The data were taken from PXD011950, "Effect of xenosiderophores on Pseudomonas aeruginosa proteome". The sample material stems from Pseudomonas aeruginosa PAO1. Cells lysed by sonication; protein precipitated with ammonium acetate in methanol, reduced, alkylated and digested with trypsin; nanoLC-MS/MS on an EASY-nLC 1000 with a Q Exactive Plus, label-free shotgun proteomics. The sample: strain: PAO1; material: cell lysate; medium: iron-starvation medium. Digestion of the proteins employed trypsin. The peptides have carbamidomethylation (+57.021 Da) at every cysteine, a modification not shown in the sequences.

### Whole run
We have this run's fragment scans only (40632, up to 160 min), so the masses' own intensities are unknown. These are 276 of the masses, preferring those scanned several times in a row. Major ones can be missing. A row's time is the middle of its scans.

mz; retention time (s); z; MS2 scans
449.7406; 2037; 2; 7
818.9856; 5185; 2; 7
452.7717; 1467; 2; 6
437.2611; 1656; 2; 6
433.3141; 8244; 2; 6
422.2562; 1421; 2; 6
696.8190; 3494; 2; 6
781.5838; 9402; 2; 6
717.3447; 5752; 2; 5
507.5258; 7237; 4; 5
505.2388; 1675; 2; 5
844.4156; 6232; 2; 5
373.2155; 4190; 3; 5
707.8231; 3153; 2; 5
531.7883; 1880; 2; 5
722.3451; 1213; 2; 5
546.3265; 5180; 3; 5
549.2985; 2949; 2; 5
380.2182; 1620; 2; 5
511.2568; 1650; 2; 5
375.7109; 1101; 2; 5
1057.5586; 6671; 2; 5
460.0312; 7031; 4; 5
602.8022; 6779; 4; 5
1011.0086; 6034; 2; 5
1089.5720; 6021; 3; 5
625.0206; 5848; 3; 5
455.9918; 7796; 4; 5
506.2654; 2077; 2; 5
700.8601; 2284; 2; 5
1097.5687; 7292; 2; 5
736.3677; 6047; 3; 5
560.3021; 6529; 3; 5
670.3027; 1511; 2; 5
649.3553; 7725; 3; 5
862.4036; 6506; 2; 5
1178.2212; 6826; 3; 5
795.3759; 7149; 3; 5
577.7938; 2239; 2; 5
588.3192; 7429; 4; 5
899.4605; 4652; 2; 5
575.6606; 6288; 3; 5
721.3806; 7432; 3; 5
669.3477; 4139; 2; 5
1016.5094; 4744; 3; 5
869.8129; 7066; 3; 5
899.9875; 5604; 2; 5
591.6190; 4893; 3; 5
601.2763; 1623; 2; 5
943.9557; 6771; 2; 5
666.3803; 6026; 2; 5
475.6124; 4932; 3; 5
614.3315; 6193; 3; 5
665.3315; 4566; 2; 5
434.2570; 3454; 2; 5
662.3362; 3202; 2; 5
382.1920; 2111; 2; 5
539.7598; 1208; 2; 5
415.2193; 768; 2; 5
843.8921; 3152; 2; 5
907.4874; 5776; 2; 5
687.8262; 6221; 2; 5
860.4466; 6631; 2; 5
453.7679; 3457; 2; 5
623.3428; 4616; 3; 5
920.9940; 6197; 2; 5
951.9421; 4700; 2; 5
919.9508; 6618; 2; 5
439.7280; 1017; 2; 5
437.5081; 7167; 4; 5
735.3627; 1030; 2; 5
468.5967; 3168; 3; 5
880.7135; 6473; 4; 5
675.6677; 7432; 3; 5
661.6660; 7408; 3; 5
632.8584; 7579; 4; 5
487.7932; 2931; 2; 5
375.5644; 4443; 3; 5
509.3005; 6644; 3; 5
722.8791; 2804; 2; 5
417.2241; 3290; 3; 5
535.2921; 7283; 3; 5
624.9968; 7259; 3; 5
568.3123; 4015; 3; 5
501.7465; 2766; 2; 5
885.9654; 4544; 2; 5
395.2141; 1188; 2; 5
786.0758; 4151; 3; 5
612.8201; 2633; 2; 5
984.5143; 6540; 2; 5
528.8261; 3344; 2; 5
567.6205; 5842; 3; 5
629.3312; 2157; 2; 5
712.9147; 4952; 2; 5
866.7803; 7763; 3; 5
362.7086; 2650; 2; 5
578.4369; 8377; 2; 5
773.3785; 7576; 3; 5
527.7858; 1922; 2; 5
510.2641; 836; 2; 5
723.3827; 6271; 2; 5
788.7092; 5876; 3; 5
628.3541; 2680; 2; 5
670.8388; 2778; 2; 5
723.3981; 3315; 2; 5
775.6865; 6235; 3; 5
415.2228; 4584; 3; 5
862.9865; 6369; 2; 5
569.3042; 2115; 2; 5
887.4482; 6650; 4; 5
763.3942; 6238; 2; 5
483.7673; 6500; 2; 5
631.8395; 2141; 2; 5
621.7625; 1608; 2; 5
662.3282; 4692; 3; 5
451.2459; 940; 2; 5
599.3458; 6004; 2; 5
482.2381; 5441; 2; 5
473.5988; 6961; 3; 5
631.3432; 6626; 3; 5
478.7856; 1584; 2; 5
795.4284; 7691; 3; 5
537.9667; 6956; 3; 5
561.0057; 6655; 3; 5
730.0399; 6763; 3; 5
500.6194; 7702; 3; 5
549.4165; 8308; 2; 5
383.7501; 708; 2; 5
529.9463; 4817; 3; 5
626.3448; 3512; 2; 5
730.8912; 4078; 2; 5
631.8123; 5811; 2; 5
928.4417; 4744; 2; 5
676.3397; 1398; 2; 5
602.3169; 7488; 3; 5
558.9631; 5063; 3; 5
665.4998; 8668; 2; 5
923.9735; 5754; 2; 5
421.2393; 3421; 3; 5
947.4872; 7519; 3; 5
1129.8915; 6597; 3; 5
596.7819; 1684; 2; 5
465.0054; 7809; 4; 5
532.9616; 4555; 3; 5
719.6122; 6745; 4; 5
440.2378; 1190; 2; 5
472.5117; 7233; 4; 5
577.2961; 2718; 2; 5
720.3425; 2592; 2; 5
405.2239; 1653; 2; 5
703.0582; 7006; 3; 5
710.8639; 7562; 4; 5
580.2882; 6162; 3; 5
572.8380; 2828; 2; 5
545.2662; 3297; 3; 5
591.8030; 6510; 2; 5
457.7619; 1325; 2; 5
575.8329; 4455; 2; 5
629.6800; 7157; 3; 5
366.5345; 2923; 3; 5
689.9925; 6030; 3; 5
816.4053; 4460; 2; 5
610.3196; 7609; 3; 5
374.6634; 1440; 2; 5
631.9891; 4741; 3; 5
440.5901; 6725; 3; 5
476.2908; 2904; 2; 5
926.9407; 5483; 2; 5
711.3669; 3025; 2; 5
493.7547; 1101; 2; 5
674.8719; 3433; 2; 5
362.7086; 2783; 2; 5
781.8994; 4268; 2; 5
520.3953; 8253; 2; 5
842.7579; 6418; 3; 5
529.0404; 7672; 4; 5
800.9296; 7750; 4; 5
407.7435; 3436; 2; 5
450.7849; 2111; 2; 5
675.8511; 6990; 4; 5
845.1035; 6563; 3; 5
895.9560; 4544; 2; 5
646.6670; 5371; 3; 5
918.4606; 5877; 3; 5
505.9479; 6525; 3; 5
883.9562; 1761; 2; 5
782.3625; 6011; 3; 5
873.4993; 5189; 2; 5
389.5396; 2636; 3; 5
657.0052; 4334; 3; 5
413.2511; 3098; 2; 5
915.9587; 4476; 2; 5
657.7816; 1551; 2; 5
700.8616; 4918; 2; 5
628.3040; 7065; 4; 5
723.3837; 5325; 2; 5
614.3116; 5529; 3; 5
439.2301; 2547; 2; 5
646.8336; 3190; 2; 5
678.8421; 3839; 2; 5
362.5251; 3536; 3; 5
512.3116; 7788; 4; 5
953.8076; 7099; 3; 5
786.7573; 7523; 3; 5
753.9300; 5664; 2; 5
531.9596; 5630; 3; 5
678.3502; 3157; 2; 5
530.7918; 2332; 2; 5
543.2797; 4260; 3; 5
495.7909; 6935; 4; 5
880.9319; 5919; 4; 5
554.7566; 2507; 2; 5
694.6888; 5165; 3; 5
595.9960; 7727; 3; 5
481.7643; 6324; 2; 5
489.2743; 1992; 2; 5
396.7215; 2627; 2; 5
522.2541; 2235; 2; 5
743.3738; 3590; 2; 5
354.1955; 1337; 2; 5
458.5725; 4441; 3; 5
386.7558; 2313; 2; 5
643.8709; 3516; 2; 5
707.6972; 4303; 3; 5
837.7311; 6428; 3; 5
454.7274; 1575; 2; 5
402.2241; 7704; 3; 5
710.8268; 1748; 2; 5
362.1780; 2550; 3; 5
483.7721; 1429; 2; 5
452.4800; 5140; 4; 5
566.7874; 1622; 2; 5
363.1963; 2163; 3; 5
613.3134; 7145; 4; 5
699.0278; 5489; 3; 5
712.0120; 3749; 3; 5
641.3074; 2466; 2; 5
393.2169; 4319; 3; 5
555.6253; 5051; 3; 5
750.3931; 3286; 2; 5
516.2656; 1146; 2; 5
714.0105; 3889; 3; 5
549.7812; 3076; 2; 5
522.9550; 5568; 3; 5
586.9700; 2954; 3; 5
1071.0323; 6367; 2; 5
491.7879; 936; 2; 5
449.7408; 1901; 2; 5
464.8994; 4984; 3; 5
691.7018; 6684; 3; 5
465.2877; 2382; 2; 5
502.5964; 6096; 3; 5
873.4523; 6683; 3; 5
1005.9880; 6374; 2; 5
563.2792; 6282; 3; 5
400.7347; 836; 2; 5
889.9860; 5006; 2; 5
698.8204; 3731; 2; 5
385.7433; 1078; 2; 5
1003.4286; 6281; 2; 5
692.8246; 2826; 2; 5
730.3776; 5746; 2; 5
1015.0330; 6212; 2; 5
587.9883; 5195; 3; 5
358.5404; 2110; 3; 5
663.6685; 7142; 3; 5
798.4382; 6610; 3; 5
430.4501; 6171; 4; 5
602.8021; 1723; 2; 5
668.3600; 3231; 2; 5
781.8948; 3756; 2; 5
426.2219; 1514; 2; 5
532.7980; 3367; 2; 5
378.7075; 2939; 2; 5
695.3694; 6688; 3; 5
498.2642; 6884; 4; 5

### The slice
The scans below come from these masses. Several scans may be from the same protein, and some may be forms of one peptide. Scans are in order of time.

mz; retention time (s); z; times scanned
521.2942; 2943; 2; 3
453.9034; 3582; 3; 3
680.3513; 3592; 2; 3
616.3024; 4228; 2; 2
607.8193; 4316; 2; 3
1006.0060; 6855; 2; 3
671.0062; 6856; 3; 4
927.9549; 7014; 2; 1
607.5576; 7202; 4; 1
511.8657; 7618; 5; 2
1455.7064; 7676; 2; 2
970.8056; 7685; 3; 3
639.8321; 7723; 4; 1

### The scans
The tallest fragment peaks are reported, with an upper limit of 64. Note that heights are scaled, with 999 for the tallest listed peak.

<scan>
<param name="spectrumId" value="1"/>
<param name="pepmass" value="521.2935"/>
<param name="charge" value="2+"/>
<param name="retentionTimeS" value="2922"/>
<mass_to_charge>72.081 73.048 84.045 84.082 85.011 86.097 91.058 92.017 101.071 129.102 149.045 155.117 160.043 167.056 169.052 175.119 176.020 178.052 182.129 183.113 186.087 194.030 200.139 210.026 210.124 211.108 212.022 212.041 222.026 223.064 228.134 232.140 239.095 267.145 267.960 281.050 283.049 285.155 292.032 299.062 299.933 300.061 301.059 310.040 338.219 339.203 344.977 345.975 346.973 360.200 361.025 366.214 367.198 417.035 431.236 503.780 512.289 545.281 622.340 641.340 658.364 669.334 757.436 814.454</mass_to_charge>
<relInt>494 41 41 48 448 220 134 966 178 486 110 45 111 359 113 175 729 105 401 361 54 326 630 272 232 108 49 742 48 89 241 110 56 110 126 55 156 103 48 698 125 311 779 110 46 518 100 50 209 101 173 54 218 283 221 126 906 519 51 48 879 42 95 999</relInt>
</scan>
Fragment matches:
imm. V: 72.081
imm. Q-NH3: 84.045
imm. L/I: 86.097
a1: 101.071
y1: 175.119
a2: 200.139
b2-H2O: 210.124
b2-NH3: 211.108
b2: 228.134
y2: 232.140
b3-H2O: 267.145
b3: 285.155
y3: 360.200
b4-H2O: 366.214
b4-NH3: 367.198
y4: 431.236
precursor-H2O 2+: 512.289
y5: 545.281
y6-NH3: 641.340
y6: 658.364
y7: 757.436
y8: 814.454
Sequence: QVGVLNAQGR
ID confidence: near certain

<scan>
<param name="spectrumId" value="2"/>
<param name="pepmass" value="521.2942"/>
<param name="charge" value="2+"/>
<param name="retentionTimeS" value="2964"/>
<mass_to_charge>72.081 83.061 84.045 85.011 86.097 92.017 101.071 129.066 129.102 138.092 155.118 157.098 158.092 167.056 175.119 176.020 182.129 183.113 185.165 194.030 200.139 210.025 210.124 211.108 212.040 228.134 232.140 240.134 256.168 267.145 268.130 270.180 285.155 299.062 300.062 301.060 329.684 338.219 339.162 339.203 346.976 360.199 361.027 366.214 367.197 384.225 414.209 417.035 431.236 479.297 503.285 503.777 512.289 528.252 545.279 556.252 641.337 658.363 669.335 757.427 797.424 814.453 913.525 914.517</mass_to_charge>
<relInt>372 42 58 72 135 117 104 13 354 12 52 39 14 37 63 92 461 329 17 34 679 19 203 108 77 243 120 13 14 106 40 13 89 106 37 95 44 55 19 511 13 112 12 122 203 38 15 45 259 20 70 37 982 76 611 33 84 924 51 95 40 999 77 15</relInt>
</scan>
The same precursor as scan 1. Recurring here: scan 1's y1, y2, y3, y4, y5, y6, y7 and y8.
Fragment matches:
imm. V: 72.081
imm. Q-NH3: 84.045
imm. L/I: 86.097
a1: 101.071
int VG-CO: 129.102
int VG: 157.098
y1-NH3: 158.092
y1: 175.119
a2: 200.139
b2-H2O: 210.124
b2-NH3: 211.108
b2: 228.134
y2: 232.140
int VGV: 256.168
b3-H2O: 267.145
b3-NH3: 268.130
int GVL: 270.180
b3: 285.155
y6 2+: 329.684
y3: 360.199
b4-H2O: 366.214
b4-NH3: 367.197
b4: 384.225
y4-NH3: 414.209
y4: 431.236
b5-H2O: 479.297
precursor-H2O 2+: 512.289
y5-NH3: 528.252
y5: 545.279
y6-NH3: 641.337
y6: 658.363
y7: 757.427
y8-NH3: 797.424
y8: 814.453
y9: 913.525
Sequence: QVGVLNAQGR
ID confidence: near certain

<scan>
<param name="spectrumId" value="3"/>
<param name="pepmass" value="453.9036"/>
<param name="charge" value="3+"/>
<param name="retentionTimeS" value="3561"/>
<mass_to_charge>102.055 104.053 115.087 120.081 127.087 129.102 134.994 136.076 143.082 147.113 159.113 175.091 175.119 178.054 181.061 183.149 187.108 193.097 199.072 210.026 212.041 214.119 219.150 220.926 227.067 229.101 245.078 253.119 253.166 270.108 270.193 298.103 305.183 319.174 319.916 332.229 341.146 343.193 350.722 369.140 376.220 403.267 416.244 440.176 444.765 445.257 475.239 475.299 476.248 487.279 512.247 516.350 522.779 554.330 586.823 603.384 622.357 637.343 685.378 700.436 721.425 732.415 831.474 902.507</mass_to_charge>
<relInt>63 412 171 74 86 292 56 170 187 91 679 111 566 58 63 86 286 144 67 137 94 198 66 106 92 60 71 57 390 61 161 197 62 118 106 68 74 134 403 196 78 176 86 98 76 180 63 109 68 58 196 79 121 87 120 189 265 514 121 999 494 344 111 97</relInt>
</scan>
Fragment matches:
a1: 102.055
imm. M: 104.053
y1-H2O: 129.102
y1: 147.113
int AAA: 214.119
b2-H2O: 227.067
b2: 245.078
b3-H2O: 298.103
y3: 332.229
y7 2+: 350.722
b4-H2O: 369.140
y4: 403.267
y8 2+: 416.244
b5-H2O: 440.176
y10 2+: 487.279
y5: 516.350
int PSIAGK: 554.330
y6: 603.384
y7: 700.436
y8: 831.474
y9: 902.507
Sequence: EDAAAAMPSIAGKK
ID confidence: near certain

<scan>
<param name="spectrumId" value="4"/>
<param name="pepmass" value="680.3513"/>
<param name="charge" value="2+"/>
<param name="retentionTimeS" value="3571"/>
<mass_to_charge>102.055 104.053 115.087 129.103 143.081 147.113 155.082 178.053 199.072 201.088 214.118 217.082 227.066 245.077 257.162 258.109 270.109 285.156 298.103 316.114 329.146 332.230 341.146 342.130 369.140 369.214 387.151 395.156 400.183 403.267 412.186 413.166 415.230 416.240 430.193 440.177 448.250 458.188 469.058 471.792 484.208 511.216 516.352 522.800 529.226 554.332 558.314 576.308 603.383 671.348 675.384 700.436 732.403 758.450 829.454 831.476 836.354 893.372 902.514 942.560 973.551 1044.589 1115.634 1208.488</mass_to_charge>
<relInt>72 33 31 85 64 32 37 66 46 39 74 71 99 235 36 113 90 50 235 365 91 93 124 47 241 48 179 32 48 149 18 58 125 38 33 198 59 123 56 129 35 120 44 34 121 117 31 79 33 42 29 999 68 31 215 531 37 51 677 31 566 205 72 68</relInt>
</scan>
The same neutral mass as scan 3, at another charge and at about the same time. Shared peaks include that scan's y3, y4, y5, y6, y7, y8, y8 2+ and y9.
Fragment matches:
a1: 102.055
imm. M: 104.053
int AA-CO: 115.087
y1-H2O: 129.103
int AA: 143.081
y1: 147.113
int AAA: 214.118
a2: 217.082
b2-H2O: 227.066
b2: 245.077
int AGK: 257.162
int DAA: 258.109
int AAAA: 285.156
b3-H2O: 298.103
b3: 316.114
int DAAA: 329.146
y3: 332.230
b4-H2O: 369.140
int PSIA: 369.214
b4: 387.151
y4: 403.267
y8 2+: 416.240
a5: 430.193
b5-H2O: 440.177
b5: 458.188
b6-H2O: 511.216
y5: 516.352
y11 2+: 522.800
b6: 529.226
int PSIAGK: 554.332
y12 2+: 558.314
y6: 603.383
precursor-H2O 2+: 671.348
y7: 700.436
y8: 831.476
y9: 902.514
y10: 973.551
y11: 1044.589
y12: 1115.634
Sequence: EDAAAAMPSIAGKK
ID confidence: near certain
Likely interfering peptide: SENRDYAGAEDPGVQSVSR, charge 3, m/z 679.65; its peaks: y4 448.250, y5 576.308, y6 675.384, y7 732.403, y8 829.454, b7 836.354, b8 893.372, b11 1208.488

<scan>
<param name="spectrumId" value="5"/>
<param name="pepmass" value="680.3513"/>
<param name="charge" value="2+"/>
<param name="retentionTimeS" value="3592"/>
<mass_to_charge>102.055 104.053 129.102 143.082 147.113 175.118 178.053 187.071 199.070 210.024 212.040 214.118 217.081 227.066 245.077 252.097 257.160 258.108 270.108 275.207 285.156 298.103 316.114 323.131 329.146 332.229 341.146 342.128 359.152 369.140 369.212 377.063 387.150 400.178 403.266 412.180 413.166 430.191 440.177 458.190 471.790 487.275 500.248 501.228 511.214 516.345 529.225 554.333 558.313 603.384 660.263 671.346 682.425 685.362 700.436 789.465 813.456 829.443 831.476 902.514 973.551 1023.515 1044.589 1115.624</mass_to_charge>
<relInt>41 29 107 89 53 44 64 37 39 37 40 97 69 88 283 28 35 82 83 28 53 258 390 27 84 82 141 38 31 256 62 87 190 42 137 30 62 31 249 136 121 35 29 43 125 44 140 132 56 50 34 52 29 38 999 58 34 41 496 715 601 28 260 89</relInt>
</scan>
Same precursor as scan 4 and at about the same time. Shared peaks include scan 4's y6, y7, y8, y9, y10, y11, y12 and y12 2+.
Fragment matches:
a1: 102.055
imm. M: 104.053
y1-H2O: 129.102
int AA: 143.082
y1: 147.113
int DA: 187.071
int AAA: 214.118
a2: 217.081
b2-H2O: 227.066
b2: 245.077
int AGK: 257.160
int DAA: 258.108
y2: 275.207
int AAAA: 285.156
b3-H2O: 298.103
b3: 316.114
int DAAA: 329.146
y3: 332.229
b4-H2O: 369.140
int PSIA: 369.212
b4: 387.150
y4: 403.266
a5: 430.191
b5-H2O: 440.177
b5: 458.190
y10 2+: 487.275
a6: 501.228
b6-H2O: 511.214
y5: 516.345
b6: 529.225
int PSIAGK: 554.333
y12 2+: 558.313
y6: 603.384
b7: 660.263
precursor-H2O 2+: 671.346
y7-H2O: 682.425
y7: 700.436
y8: 831.476
y9: 902.514
y10: 973.551
y11: 1044.589
y12: 1115.624
Sequence: EDAAAAMPSIAGKK
ID confidence: near certain

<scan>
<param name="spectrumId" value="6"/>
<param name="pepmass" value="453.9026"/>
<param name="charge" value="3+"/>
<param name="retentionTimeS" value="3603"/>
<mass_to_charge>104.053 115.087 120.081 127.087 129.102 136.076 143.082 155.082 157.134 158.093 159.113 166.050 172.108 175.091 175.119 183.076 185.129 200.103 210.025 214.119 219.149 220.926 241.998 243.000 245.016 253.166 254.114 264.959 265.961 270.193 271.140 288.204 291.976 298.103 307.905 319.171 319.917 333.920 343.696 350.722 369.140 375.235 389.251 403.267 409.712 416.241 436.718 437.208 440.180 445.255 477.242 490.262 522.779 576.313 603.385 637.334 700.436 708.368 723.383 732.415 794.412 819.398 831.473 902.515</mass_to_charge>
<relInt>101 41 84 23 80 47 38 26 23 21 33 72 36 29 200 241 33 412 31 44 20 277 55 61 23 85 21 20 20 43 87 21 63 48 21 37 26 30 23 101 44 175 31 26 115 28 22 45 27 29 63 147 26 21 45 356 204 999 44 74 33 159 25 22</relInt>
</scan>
The same neutral mass as scan 4, at another charge. Shared peaks include scan 4's y4, y6, y7, y8, y8 2+ and y9.
Fragment matches:
imm. M: 104.053
y1-H2O: 129.102
b3-H2O: 298.103
y7 2+: 350.722
b4-H2O: 369.140
y4: 403.267
y8 2+: 416.241
b5-H2O: 440.180
y6: 603.385
y7: 700.436
y8: 831.473
y9: 902.515
Sequence: EDAAAAMPSIAGKK
ID confidence: very likely

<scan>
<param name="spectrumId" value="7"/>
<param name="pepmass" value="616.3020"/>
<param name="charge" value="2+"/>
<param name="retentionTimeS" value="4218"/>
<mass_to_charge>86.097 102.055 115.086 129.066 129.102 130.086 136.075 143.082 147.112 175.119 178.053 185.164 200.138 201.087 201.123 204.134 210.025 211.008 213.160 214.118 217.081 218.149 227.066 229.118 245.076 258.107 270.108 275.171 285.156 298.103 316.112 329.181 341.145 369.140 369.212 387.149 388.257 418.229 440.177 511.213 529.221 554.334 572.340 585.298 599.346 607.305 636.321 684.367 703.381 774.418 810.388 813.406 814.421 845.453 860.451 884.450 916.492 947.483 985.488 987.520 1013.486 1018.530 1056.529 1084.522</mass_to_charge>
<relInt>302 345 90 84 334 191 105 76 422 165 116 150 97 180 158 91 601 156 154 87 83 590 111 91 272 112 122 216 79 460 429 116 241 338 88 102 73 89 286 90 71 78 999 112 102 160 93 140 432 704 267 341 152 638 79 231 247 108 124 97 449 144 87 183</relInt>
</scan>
Relative to scan 6, this peptide measures about 128.10 Da lighter. Shifted by that mass: scan 6's y4 to 275.171 (y3 here), y7 to 572.340 (y6 here), y8 to 703.381 (y7 here), y9 to 774.418 (y8 here).
Fragment matches:
imm. L/I: 86.097
a1: 102.055
int AA-CO: 115.086
int AG: 129.066
y1-H2O: 129.102
y1-NH3: 130.086
int AA: 143.082
y1: 147.112
int SI: 201.123
y2: 204.134
int AAA: 214.118
a2: 217.081
b2-H2O: 227.066
b2: 245.076
int DAA: 258.107
y3: 275.171
int AAAA: 285.156
b3-H2O: 298.103
b3: 316.112
int SIAG: 329.181
b4-H2O: 369.140
int PSIA: 369.212
b4: 387.149
y4: 388.257
b5-H2O: 440.177
b6-H2O: 511.213
b6: 529.221
y6-H2O: 554.334
y6: 572.340
precursor-H2O 2+: 607.305
y7: 703.381
y8: 774.418
y9: 845.453
y10: 916.492
y11: 987.520
Sequence: EDAAAAMPSIAGK
ID confidence: near certain
Likely interfering peptide: RVEAEVEAEAK, charge 2, m/z 615.82; its peaks: y2 218.149, y4 418.229, b5 585.298, b6 684.367, b7 813.406, b8 884.450, b9 1013.486, b10 1084.522

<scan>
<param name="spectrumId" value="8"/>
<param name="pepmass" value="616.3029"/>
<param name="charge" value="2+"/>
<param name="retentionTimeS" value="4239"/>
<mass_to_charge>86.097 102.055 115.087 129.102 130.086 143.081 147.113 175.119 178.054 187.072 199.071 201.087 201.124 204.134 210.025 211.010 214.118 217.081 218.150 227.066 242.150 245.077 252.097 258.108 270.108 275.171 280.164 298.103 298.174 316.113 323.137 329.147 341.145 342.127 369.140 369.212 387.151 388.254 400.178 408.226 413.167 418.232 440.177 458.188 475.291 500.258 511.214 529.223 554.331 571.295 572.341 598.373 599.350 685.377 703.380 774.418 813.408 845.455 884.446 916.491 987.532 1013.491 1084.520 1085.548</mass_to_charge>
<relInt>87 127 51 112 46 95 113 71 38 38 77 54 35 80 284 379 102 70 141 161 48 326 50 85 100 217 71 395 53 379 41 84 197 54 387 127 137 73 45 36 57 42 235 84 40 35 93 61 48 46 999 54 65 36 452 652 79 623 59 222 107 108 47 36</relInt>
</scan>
Same precursor as scan 7 and at about the same time. Recurring here: scan 7's y3, y4, y6, y7, y8, y9, y10 and y11.
Fragment matches:
imm. L/I: 86.097
a1: 102.055
int AA-CO: 115.087
y1-H2O: 129.102
y1-NH3: 130.086
int AA: 143.081
y1: 147.113
int DA: 187.072
int SI: 201.124
y2: 204.134
int AAA: 214.118
a2: 217.081
b2-H2O: 227.066
int IAG: 242.150
b2: 245.077
int DAA: 258.108
y3: 275.171
int PSI-H2O: 280.164
b3-H2O: 298.103
int PSI: 298.174
b3: 316.113
int DAAA: 329.147
b4-H2O: 369.140
int PSIA: 369.212
b4: 387.151
y4: 388.254
b5-H2O: 440.177
b5: 458.188
y5: 475.291
b6-H2O: 511.214
b6: 529.223
y6-H2O: 554.331
y6: 572.341
y7: 703.380
y8: 774.418
y9: 845.455
y10: 916.491
y11: 987.532
Sequence: EDAAAAMPSIAGK
ID confidence: near certain
Likely interfering peptide: RVEAEVEAEAK, charge 2, m/z 615.82; its peaks: y2 218.150, y4 418.232, b7 813.408, b8 884.446, b9 1013.491, b10 1084.520

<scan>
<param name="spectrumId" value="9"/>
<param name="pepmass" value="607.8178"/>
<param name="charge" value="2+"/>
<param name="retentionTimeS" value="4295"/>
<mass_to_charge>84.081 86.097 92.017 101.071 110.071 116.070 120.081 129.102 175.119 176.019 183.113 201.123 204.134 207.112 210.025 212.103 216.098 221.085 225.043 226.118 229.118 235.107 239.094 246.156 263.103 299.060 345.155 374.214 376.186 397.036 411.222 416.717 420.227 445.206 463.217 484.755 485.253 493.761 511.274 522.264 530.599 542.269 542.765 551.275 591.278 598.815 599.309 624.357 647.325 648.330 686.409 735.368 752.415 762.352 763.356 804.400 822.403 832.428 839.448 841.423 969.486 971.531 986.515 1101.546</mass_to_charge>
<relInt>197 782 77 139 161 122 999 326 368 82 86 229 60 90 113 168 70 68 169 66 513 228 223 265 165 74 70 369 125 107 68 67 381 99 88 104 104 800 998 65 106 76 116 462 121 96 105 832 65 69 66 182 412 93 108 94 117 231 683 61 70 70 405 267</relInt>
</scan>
Fragment matches:
imm. L/I: 86.097
imm. Q: 101.071
imm. H: 110.071
imm. F: 120.081
y1: 175.119
a2: 201.123
int FS-CO: 207.112
int SQ: 216.098
b2: 229.118
int FS: 235.107
y2: 246.156
int DF: 263.103
y3: 374.214
b3: 376.186
y7-H2O 2+: 411.222
y7 2+: 420.227
b4-H2O: 445.206
b4: 463.217
y8-H2O 2+: 484.755
y8-H2O 2+ M+1: 485.253
y8 2+: 493.761
y4: 511.274
y9-H2O 2+: 542.269
y9-NH3 2+: 542.765
y9 2+: 551.275
b5: 591.278
precursor-H2O 2+: 598.815
precursor-NH3 2+: 599.309
y5: 624.357
y6: 752.415
y7: 839.448
b7: 841.423
b8: 969.486
y8: 986.515
y9: 1101.546
Sequence: IDFSQLHQAR
ID confidence: near certain

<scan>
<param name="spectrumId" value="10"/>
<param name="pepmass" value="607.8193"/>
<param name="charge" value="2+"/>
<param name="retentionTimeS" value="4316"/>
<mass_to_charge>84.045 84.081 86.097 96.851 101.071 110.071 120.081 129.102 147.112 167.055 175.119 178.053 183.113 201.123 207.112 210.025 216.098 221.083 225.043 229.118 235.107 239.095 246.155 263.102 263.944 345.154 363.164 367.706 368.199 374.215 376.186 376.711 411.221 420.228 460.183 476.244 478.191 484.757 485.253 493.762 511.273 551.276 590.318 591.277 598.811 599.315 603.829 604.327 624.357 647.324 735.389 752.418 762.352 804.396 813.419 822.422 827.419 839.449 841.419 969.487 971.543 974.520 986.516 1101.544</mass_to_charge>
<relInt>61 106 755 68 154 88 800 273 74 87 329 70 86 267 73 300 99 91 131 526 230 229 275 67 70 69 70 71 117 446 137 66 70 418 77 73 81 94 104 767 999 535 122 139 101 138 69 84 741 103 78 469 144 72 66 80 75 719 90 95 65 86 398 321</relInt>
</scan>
The same precursor as scan 9 and at about the same time. The peaks in common include that scan's y5, y6, y7, y7 2+, y8, y8 2+, y9 and y9 2+.
Fragment matches:
imm. Q-NH3: 84.045
imm. L/I: 86.097
imm. Q: 101.071
imm. H: 110.071
imm. F: 120.081
y1: 175.119
a2: 201.123
int FS-CO: 207.112
int SQ: 216.098
b2: 229.118
int FS: 235.107
y2: 246.155
int DF: 263.102
int FSQ-H2O: 345.154
int FSQ: 363.164
y6-NH3 2+: 368.199
y3: 374.215
b3: 376.186
y6 2+: 376.711
y7-H2O 2+: 411.221
y7 2+: 420.228
int DFSQ: 478.191
y8-H2O 2+: 484.757
y8-NH3 2+: 485.253
y8 2+: 493.762
y4: 511.273
y9 2+: 551.276
b5: 591.277
precursor-H2O 2+: 598.811
precursor-H2O 2+ M+1: 599.315
y5: 624.357
y6-NH3: 735.389
y6: 752.418
y7-NH3: 822.422
y7: 839.449
b7: 841.419
b8: 969.487
y8: 986.516
y9: 1101.544
Sequence: IDFSQLHQAR
ID confidence: near certain

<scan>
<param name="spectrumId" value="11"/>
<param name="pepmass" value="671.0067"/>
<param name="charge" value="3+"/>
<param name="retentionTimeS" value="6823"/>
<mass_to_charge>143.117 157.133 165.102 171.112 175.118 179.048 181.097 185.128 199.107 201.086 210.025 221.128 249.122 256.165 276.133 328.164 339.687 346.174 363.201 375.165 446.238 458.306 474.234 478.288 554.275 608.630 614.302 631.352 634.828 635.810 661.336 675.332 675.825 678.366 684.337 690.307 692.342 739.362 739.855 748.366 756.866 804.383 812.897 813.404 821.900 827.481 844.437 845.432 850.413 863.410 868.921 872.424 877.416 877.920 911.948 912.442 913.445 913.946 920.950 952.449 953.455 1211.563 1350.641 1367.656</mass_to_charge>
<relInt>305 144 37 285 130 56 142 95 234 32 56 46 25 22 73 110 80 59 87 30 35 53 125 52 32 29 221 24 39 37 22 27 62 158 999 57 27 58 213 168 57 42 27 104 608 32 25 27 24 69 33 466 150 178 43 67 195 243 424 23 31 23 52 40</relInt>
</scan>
Fragment matches:
a2: 143.117
b2: 171.112
y1: 175.118
int PT-H2O: 181.097
int PT: 199.107
int AE: 201.086
int TF-CO: 221.128
int TF: 249.122
int FQ: 276.133
int PTF-H2O: 328.164
y5 2+: 339.687
int PTF: 346.174
int PYN: 375.165
int PTFQ: 474.234
y3: 478.288
y9 2+: 554.275
y15 3+: 614.302
y10 2+: 635.810
y5-NH3: 661.336
y11-H2O 2+: 675.332
y11-NH3 2+: 675.825
y5: 678.366
y11 2+: 684.337
int PYNLSD: 690.307
y12-H2O 2+: 739.362
y12-NH3 2+: 739.855
y12 2+: 748.366
y13-H2O 2+: 812.897
y13 2+: 821.900
y14 2+: 872.424
y15-H2O 2+: 911.948
y15-NH3 2+: 912.442
y15 2+: 920.950
y11-NH3: 1350.641
y11: 1367.656
Sequence: GIPTFQPYNLSDAEFRR
ID confidence: near certain

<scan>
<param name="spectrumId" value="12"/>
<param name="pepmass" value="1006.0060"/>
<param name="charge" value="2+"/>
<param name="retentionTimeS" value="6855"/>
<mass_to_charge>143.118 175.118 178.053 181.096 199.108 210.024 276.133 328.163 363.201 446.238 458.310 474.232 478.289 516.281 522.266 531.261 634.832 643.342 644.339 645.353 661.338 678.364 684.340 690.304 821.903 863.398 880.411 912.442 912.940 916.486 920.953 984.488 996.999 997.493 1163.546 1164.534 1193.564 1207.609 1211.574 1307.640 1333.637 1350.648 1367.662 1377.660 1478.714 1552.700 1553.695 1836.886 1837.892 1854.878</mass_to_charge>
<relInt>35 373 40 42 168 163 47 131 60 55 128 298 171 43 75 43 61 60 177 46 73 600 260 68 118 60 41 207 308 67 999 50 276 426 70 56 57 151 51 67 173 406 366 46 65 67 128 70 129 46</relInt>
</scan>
The same neutral mass as scan 11, at another charge. Shared peaks include that scan's y1, y3, y5, y11, y11 2+, y13 2+ and y15 2+.
Fragment matches:
a2: 143.118
y1: 175.118
int PT-H2O: 181.096
int PT: 199.108
int FQ: 276.133
int PTFQ: 474.232
y3: 478.289
b5: 516.281
b6: 644.339
y5-NH3: 661.338
y5: 678.364
y11 2+: 684.340
int PYNLSD: 690.304
y13 2+: 821.903
y7-NH3: 863.398
y7: 880.411
y15-NH3 2+: 912.442
y15-NH3 2+ M+1: 912.940
y15 2+: 920.953
precursor-H2O 2+: 996.999
precursor-NH3 2+: 997.493
b12: 1333.637
y11-NH3: 1350.648
y11: 1367.662
y12-NH3: 1478.714
b16: 1836.886
b16 M+1: 1837.892
Sequence: GIPTFQPYNLSDAEFRR
ID confidence: near certain

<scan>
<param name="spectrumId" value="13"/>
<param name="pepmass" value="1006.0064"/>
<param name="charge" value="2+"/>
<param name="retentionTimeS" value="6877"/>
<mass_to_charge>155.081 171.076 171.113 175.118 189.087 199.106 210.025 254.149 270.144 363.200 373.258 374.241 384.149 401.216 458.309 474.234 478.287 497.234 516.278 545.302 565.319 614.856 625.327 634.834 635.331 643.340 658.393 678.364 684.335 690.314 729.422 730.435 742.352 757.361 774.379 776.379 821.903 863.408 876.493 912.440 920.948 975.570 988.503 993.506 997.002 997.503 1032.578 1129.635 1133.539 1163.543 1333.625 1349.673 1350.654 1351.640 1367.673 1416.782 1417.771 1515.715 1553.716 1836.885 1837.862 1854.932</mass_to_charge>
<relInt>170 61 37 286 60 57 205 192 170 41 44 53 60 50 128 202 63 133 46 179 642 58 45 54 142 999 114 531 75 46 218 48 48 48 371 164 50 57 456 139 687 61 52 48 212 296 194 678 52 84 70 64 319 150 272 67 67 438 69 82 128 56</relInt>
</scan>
The same neutral mass as scan 11, at another charge. Shared peaks include that scan's b2, y1, y3, y5, y11, y11 2+, y13 2+ and y15 2+.
Fragment matches:
b2: 171.113
y1: 175.118
int PTFQ: 474.234
y3: 478.287
b5: 516.278
y5: 678.364
y11 2+: 684.335
y13 2+: 821.903
y15-NH3 2+: 912.440
y15 2+: 920.948
y8: 993.506
precursor-H2O 2+: 997.002
precursor-H2O 2+ M+1: 997.503
b12: 1333.625
y11: 1367.673
b14-H2O: 1515.715
b16: 1836.885
Sequence: GIPTFQPYNLSDAEFRR
ID confidence: near certain

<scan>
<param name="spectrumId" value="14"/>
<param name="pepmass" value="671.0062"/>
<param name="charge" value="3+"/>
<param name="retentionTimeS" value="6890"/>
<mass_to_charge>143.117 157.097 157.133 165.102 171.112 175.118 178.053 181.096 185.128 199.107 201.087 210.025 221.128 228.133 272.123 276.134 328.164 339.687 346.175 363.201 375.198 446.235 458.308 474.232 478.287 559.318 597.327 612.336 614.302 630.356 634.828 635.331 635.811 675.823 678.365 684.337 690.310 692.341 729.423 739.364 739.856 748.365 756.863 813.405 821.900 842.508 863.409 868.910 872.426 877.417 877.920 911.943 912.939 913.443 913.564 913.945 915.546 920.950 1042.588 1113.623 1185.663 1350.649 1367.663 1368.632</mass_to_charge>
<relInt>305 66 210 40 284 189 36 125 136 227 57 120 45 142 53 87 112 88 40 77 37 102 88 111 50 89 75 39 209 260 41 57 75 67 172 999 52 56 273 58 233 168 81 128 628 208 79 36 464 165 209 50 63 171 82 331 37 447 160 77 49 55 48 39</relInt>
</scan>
The same neutral mass as scan 12, in a different charge state. The peaks in common include that scan's y1, y3, y5, y11, y11 2+, y13 2+ and y15 2+.
Fragment matches:
a2: 143.117
b2: 171.112
y1: 175.118
int PT-H2O: 181.096
int PT: 199.107
int AE: 201.087
int NL: 228.133
int FQ: 276.134
int PTF-H2O: 328.164
y5 2+: 339.687
int PTF: 346.175
int PTFQ: 474.232
y3: 478.287
y15 3+: 614.302
y10 2+: 635.811
y11-NH3 2+: 675.823
y5: 678.365
y11 2+: 684.337
int PYNLSD: 690.310
y12-H2O 2+: 739.364
y12-NH3 2+: 739.856
y12 2+: 748.365
y13 2+: 821.900
y14 2+: 872.426
y15-H2O 2+: 911.943
y15 2+: 920.950
y11-NH3: 1350.649
y11: 1367.663
Sequence: GIPTFQPYNLSDAEFRR
ID confidence: near certain

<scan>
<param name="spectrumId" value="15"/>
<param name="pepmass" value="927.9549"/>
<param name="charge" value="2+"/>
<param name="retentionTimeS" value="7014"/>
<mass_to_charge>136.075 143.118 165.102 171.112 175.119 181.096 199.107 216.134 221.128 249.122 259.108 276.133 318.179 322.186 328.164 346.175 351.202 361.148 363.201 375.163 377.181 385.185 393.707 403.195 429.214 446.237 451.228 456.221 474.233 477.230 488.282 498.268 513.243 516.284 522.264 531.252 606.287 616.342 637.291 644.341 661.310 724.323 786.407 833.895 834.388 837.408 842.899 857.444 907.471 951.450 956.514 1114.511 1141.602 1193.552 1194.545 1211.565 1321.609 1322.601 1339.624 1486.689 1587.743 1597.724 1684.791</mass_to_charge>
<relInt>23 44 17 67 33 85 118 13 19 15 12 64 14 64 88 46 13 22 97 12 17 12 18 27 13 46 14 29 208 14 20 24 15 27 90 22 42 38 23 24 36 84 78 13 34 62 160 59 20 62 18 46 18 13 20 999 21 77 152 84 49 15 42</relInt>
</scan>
Compared with scan 14, the neutral mass is about 156.10 Da lighter. Recurring here: scan 14's b2 and y1. Shifted by that mass, divided by the ion's charge: that scan's y3 to 322.186 (y2 here), y5 to 522.264 (y4 here), y11 to 1211.565 (y10 here), y11 2+ to 606.287 (y10 2+ here), y15 2+ to 842.899 (y14 2+ here).
Fragment matches:
imm. Y: 136.075
a2: 143.118
b2: 171.112
y1: 175.119
int PT-H2O: 181.096
int PT: 199.107
int TF-CO: 221.128
int TF: 249.122
int FQ: 276.133
y2: 322.186
int PTF-H2O: 328.164
int PTF: 346.175
b4-H2O: 351.202
int PYN: 375.163
int TFQ: 377.181
y3: 451.228
int PTFQ: 474.233
a5: 488.282
b5-H2O: 498.268
b5: 516.284
y4: 522.264
y10 2+: 606.287
a6: 616.342
y5: 637.291
b6: 644.341
y11-H2O 2+: 661.310
y6: 724.323
y14-H2O 2+: 833.895
y14-NH3 2+: 834.388
y7: 837.408
y14 2+: 842.899
y8: 951.450
y9: 1114.511
y10-H2O: 1193.552
y10-NH3: 1194.545
y10: 1211.565
y11-H2O: 1321.609
y11-NH3: 1322.601
y11: 1339.624
y12: 1486.689
y13: 1587.743
y14: 1684.791
Sequence: GIPTFQPYNLSDAEFR
ID confidence: near certain

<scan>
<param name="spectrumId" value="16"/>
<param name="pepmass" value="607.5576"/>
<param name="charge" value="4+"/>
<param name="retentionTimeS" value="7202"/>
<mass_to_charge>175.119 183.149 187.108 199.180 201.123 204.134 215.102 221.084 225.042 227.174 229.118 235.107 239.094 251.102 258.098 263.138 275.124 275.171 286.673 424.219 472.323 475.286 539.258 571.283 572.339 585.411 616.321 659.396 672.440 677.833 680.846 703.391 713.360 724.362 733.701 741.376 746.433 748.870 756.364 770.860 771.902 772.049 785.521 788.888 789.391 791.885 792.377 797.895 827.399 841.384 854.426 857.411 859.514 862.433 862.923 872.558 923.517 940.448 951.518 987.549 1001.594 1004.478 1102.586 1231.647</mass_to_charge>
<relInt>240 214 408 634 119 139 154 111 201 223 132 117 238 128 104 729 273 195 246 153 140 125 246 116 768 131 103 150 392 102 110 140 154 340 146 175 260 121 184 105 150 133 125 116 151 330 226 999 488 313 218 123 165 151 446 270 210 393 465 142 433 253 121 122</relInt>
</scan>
Compared with scan 8, the neutral mass is about 1195.61 Da heavier. The peaks in common include that scan's y2, y3, y5 and y6.
Fragment matches:
y2-NH3: 187.108
a2: 201.123
y2: 204.134
b2: 229.118
y3: 275.171
y6 2+: 286.673
y5: 475.286
y6: 572.339
y21 3+: 733.701
b13 2+: 756.364
y22 3+: 772.049
b14 2+: 791.885
b15 2+: 827.399
y17 2+: 862.433
b16 2+: 862.923
Sequence: IDFSQLHQAREDAAAAMPSIAGK
ID confidence: near certain

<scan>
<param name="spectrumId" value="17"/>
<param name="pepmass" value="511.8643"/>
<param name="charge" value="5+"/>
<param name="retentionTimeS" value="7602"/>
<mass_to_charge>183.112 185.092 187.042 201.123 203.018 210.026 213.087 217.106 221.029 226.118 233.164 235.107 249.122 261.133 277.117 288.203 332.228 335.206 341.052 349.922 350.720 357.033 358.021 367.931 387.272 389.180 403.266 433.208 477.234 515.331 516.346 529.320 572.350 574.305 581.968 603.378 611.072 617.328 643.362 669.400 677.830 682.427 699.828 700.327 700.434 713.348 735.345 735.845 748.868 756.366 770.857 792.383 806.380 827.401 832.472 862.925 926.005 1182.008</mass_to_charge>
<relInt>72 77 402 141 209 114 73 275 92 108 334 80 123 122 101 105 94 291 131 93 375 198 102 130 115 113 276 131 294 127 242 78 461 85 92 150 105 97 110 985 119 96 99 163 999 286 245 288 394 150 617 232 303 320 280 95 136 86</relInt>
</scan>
Against scan 16, the neutral mass is about 128.08 Da heavier. The peaks in common include that scan's b13 2+, b15 2+ and b16 2+. Moved by the same mass, divided by the ion's charge: that scan's y5 to 603.378 (y6 here), y6 to 700.434 (y7 here), y6 2+ to 350.720 (y7 2+ here).
Fragment matches:
a2: 201.123
y3: 332.228
y7 2+: 350.720
y4: 403.266
y5: 516.346
y6: 603.378
y7-H2O: 682.427
y7: 700.434
b13 2+: 756.366
b15 2+: 827.401
b16 2+: 862.925
Sequence: IDFSQLHQAREDAAAAMPSIAGKK
ID confidence: very likely

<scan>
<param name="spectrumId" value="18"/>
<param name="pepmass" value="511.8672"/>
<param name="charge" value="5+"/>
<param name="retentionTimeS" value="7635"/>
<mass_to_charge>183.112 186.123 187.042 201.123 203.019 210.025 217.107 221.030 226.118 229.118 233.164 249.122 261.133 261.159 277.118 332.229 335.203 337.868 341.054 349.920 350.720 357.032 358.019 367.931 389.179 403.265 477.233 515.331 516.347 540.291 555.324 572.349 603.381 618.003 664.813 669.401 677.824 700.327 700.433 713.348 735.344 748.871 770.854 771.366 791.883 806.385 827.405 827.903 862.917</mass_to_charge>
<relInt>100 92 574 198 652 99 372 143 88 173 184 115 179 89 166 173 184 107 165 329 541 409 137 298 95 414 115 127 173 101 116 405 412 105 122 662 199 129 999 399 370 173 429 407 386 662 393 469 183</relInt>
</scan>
Same precursor as scan 17. Recurring here: that scan's b15 2+, b16 2+, y3, y4, y5, y6, y7 and y7 2+.
Fragment matches:
a2: 201.123
b2: 229.118
y3: 332.229
y7 2+: 350.720
y4: 403.265
y5: 516.347
y6: 603.381
y7: 700.433
b14 2+: 791.883
b15 2+: 827.405
b15 2+ M+1: 827.903
b16 2+: 862.917
Sequence: IDFSQLHQAREDAAAAMPSIAGKK
ID confidence: very likely

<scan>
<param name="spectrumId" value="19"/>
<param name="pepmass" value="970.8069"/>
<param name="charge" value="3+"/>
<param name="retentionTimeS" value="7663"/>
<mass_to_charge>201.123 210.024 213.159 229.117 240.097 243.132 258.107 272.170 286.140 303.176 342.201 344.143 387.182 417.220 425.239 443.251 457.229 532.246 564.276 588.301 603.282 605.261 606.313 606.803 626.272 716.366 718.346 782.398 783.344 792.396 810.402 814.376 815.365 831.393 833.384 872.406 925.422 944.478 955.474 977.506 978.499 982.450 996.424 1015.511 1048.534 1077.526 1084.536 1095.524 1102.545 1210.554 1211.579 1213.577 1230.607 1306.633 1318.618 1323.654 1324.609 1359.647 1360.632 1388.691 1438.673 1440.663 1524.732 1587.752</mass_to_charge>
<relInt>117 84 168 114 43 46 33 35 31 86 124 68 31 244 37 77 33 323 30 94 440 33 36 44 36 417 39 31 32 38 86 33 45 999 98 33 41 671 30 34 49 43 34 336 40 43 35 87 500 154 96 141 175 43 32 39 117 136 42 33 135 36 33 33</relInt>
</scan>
Fragment matches:
int VE-CO: 201.123
b2: 213.159
int VE: 229.117
int EQ-H2O: 240.097
int LE: 243.132
int EQ: 258.107
int DGL: 286.140
y2: 303.176
b3: 342.201
int DID: 344.143
y3: 417.220
b4-H2O: 425.239
b4: 443.251
int LDID: 457.229
y4: 532.246
b5-H2O: 588.301
y5: 603.282
b5: 606.313
y11-H2O 2+: 606.803
y6: 716.366
b7-H2O: 792.396
b7: 810.402
y7: 831.393
b8: 925.422
y8: 944.478
b9: 982.450
y9: 1015.511
b10-H2O: 1077.526
y10-H2O: 1084.536
b10: 1095.524
y10: 1102.545
b11: 1210.554
y11-NH3: 1213.577
y11: 1230.607
b12: 1323.654
y12: 1359.647
b13: 1438.673
y14: 1587.752
Sequence: LVETYGFDGLDIDLEQSAIDLADNQR
ID confidence: near certain

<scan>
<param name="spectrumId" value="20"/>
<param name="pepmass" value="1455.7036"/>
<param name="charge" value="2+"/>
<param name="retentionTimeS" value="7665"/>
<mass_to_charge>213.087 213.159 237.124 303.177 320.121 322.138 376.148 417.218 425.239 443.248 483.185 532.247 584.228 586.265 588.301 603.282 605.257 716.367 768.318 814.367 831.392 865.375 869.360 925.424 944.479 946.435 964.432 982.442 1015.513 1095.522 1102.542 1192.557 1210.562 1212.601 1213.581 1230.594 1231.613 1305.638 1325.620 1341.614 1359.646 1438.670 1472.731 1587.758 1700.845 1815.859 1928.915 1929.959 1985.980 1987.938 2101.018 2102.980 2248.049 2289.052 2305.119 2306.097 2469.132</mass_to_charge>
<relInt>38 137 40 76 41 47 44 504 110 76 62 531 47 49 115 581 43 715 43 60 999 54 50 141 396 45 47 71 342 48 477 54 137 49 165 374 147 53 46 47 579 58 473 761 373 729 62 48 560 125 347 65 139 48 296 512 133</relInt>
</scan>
Same neutral mass as scan 19, in a different charge state and at about the same time. Shared peaks include scan 19's y6, y7, y8, y9, y10, y11, y12 and y14.
Fragment matches:
b2: 213.159
y2: 303.177
int GFD: 320.121
int TYG: 322.138
y3: 417.218
b4-H2O: 425.239
b4: 443.248
int YGFD: 483.185
y4: 532.247
y5-NH3: 586.265
b5-H2O: 588.301
y5: 603.282
y6: 716.367
y7-NH3: 814.367
y7: 831.392
b8: 925.424
y8: 944.479
b9-H2O: 964.432
b9: 982.442
y9: 1015.513
b10: 1095.522
y10: 1102.542
b11-H2O: 1192.557
b11: 1210.562
y11-H2O: 1212.601
y11-NH3: 1213.581
y11: 1230.594
b12-H2O: 1305.638
y12-H2O: 1341.614
y12: 1359.646
b13: 1438.670
y13: 1472.731
y14: 1587.758
y15: 1700.845
y16: 1815.859
y18: 1985.980
y19: 2101.018
y20: 2248.049
y21: 2305.119
Sequence: LVETYGFDGLDIDLEQSAIDLADNQR
ID confidence: near certain

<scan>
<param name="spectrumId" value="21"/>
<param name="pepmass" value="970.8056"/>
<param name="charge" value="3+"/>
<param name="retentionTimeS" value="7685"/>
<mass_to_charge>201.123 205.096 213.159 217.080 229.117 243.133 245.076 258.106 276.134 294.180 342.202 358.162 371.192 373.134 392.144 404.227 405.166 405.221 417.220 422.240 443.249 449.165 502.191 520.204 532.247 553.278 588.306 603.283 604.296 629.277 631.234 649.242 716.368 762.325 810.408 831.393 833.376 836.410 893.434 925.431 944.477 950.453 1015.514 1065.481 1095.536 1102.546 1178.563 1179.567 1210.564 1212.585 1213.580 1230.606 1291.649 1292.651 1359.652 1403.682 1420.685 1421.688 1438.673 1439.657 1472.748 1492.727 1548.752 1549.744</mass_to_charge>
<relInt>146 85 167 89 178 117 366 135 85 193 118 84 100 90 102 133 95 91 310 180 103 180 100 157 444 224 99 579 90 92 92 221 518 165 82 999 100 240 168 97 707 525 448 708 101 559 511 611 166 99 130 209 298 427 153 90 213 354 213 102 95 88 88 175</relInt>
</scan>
Same neutral mass as scan 20, at another charge and at about the same time. The peaks in common include scan 20's y5, y6, y7, y8, y9, y10, y11 and y12.
Fragment matches:
int VE-CO: 201.123
int GF: 205.096
b2: 213.159
int VE: 229.117
int LE: 243.133
int EQ: 258.106
b3: 342.202
int DLE: 358.162
int LEQ: 371.192
y3: 417.220
b4: 443.249
y4: 532.247
b5-H2O: 588.306
y5: 603.283
y6: 716.368
b7: 810.408
y7: 831.393
b8: 925.431
y8: 944.477
y9: 1015.514
b10: 1095.536
y10: 1102.546
b11: 1210.564
y11-H2O: 1212.585
y11-NH3: 1213.580
y11: 1230.606
y12: 1359.652
b13: 1438.673
Sequence: LVETYGFDGLDIDLEQSAIDLADNQR
ID confidence: near certain

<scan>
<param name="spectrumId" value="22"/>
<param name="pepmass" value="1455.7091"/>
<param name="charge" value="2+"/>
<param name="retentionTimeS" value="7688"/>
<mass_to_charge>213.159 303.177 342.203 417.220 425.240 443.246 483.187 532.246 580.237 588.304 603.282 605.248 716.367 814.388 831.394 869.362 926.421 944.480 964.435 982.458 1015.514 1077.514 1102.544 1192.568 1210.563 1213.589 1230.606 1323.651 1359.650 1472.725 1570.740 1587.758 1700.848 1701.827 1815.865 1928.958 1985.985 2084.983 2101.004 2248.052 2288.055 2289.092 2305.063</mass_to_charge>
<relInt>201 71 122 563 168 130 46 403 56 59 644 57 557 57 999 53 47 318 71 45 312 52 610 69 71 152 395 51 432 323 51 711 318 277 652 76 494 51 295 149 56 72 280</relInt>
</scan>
Same neutral mass as scan 19, at another charge and at about the same time. The peaks in common include scan 19's y6, y7, y8, y9, y10, y11, y12 and y14.
Fragment matches:
b2: 213.159
y2: 303.177
b3: 342.203
y3: 417.220
b4-H2O: 425.240
b4: 443.246
int YGFD: 483.187
y4: 532.246
b5-H2O: 588.304
y5: 603.282
y6: 716.367
y7: 831.394
y8: 944.480
b9-H2O: 964.435
b9: 982.458
y9: 1015.514
b10-H2O: 1077.514
y10: 1102.544
b11: 1210.563
y11-NH3: 1213.589
y11: 1230.606
b12: 1323.651
y12: 1359.650
y13: 1472.725
y14-NH3: 1570.740
y14: 1587.758
y15: 1700.848
y16: 1815.865
y17: 1928.958
y18: 1985.985
y19: 2101.004
y20: 2248.052
y21-NH3: 2288.055
y21: 2305.063
Sequence: LVETYGFDGLDIDLEQSAIDLADNQR
ID confidence: near certain

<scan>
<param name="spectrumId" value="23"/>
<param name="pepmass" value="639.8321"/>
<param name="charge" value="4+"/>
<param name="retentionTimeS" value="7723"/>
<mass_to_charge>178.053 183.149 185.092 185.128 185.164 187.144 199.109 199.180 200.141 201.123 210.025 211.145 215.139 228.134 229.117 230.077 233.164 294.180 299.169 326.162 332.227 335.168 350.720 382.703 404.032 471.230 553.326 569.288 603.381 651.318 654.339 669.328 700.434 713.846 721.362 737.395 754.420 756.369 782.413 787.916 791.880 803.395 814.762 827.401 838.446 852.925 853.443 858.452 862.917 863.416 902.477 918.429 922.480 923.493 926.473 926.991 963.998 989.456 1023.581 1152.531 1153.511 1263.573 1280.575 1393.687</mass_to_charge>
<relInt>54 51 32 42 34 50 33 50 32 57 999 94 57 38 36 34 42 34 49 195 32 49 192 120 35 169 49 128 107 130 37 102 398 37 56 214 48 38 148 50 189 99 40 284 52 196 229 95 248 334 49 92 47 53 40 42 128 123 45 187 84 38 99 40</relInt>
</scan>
Fragment matches:
a2: 201.123
b2: 229.117
y3: 332.227
y7 2+: 350.720
y6: 603.381
y7: 700.434
b13 2+: 756.369
b14 2+: 791.880
b15 2+: 827.401
b16 2+: 862.917
b16 2+ M+1: 863.416
y18 2+: 926.473
Sequence: IDFSQLHQAREDAAAAMPSIAGKK via the M+1 peak
ID confidence: very likely

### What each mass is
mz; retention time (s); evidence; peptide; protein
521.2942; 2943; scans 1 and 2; QVGVLNAQGR; chiC
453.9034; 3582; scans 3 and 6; EDAAAAMPSIAGKK; chiC
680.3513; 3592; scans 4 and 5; EDAAAAMPSIAGKK; chiC
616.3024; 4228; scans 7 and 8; EDAAAAMPSIAGK; chiC
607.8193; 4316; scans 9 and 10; IDFSQLHQAR; chiC
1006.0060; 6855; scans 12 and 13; GIPTFQPYNLSDAEFRR; chiC
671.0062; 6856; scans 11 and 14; GIPTFQPYNLSDAEFRR; chiC
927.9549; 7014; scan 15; GIPTFQPYNLSDAEFR; chiC
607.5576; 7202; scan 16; IDFSQLHQAREDAAAAMPSIAGK; chiC
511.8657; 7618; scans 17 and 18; IDFSQLHQAREDAAAAMPSIAGKK; chiC
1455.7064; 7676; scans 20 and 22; LVETYGFDGLDIDLEQSAIDLADNQR; chiC
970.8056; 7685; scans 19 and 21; LVETYGFDGLDIDLEQSAIDLADNQR; chiC
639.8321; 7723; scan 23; IDFSQLHQAREDAAAAMPSIAGKK via the M+1 peak; chiC

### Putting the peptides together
- Scans 1, 2, 3, 4, 5, 6, 7, 8, 9, 10, 11, 12, 13, 14, 15, 16, 17, 18, 19, 20, 21, 22 and 23: 9 peptides of chitinase (chiC, Q9I1H5). These scans cover residues 4-27, 73-99 and 129-154 of its 483 residues.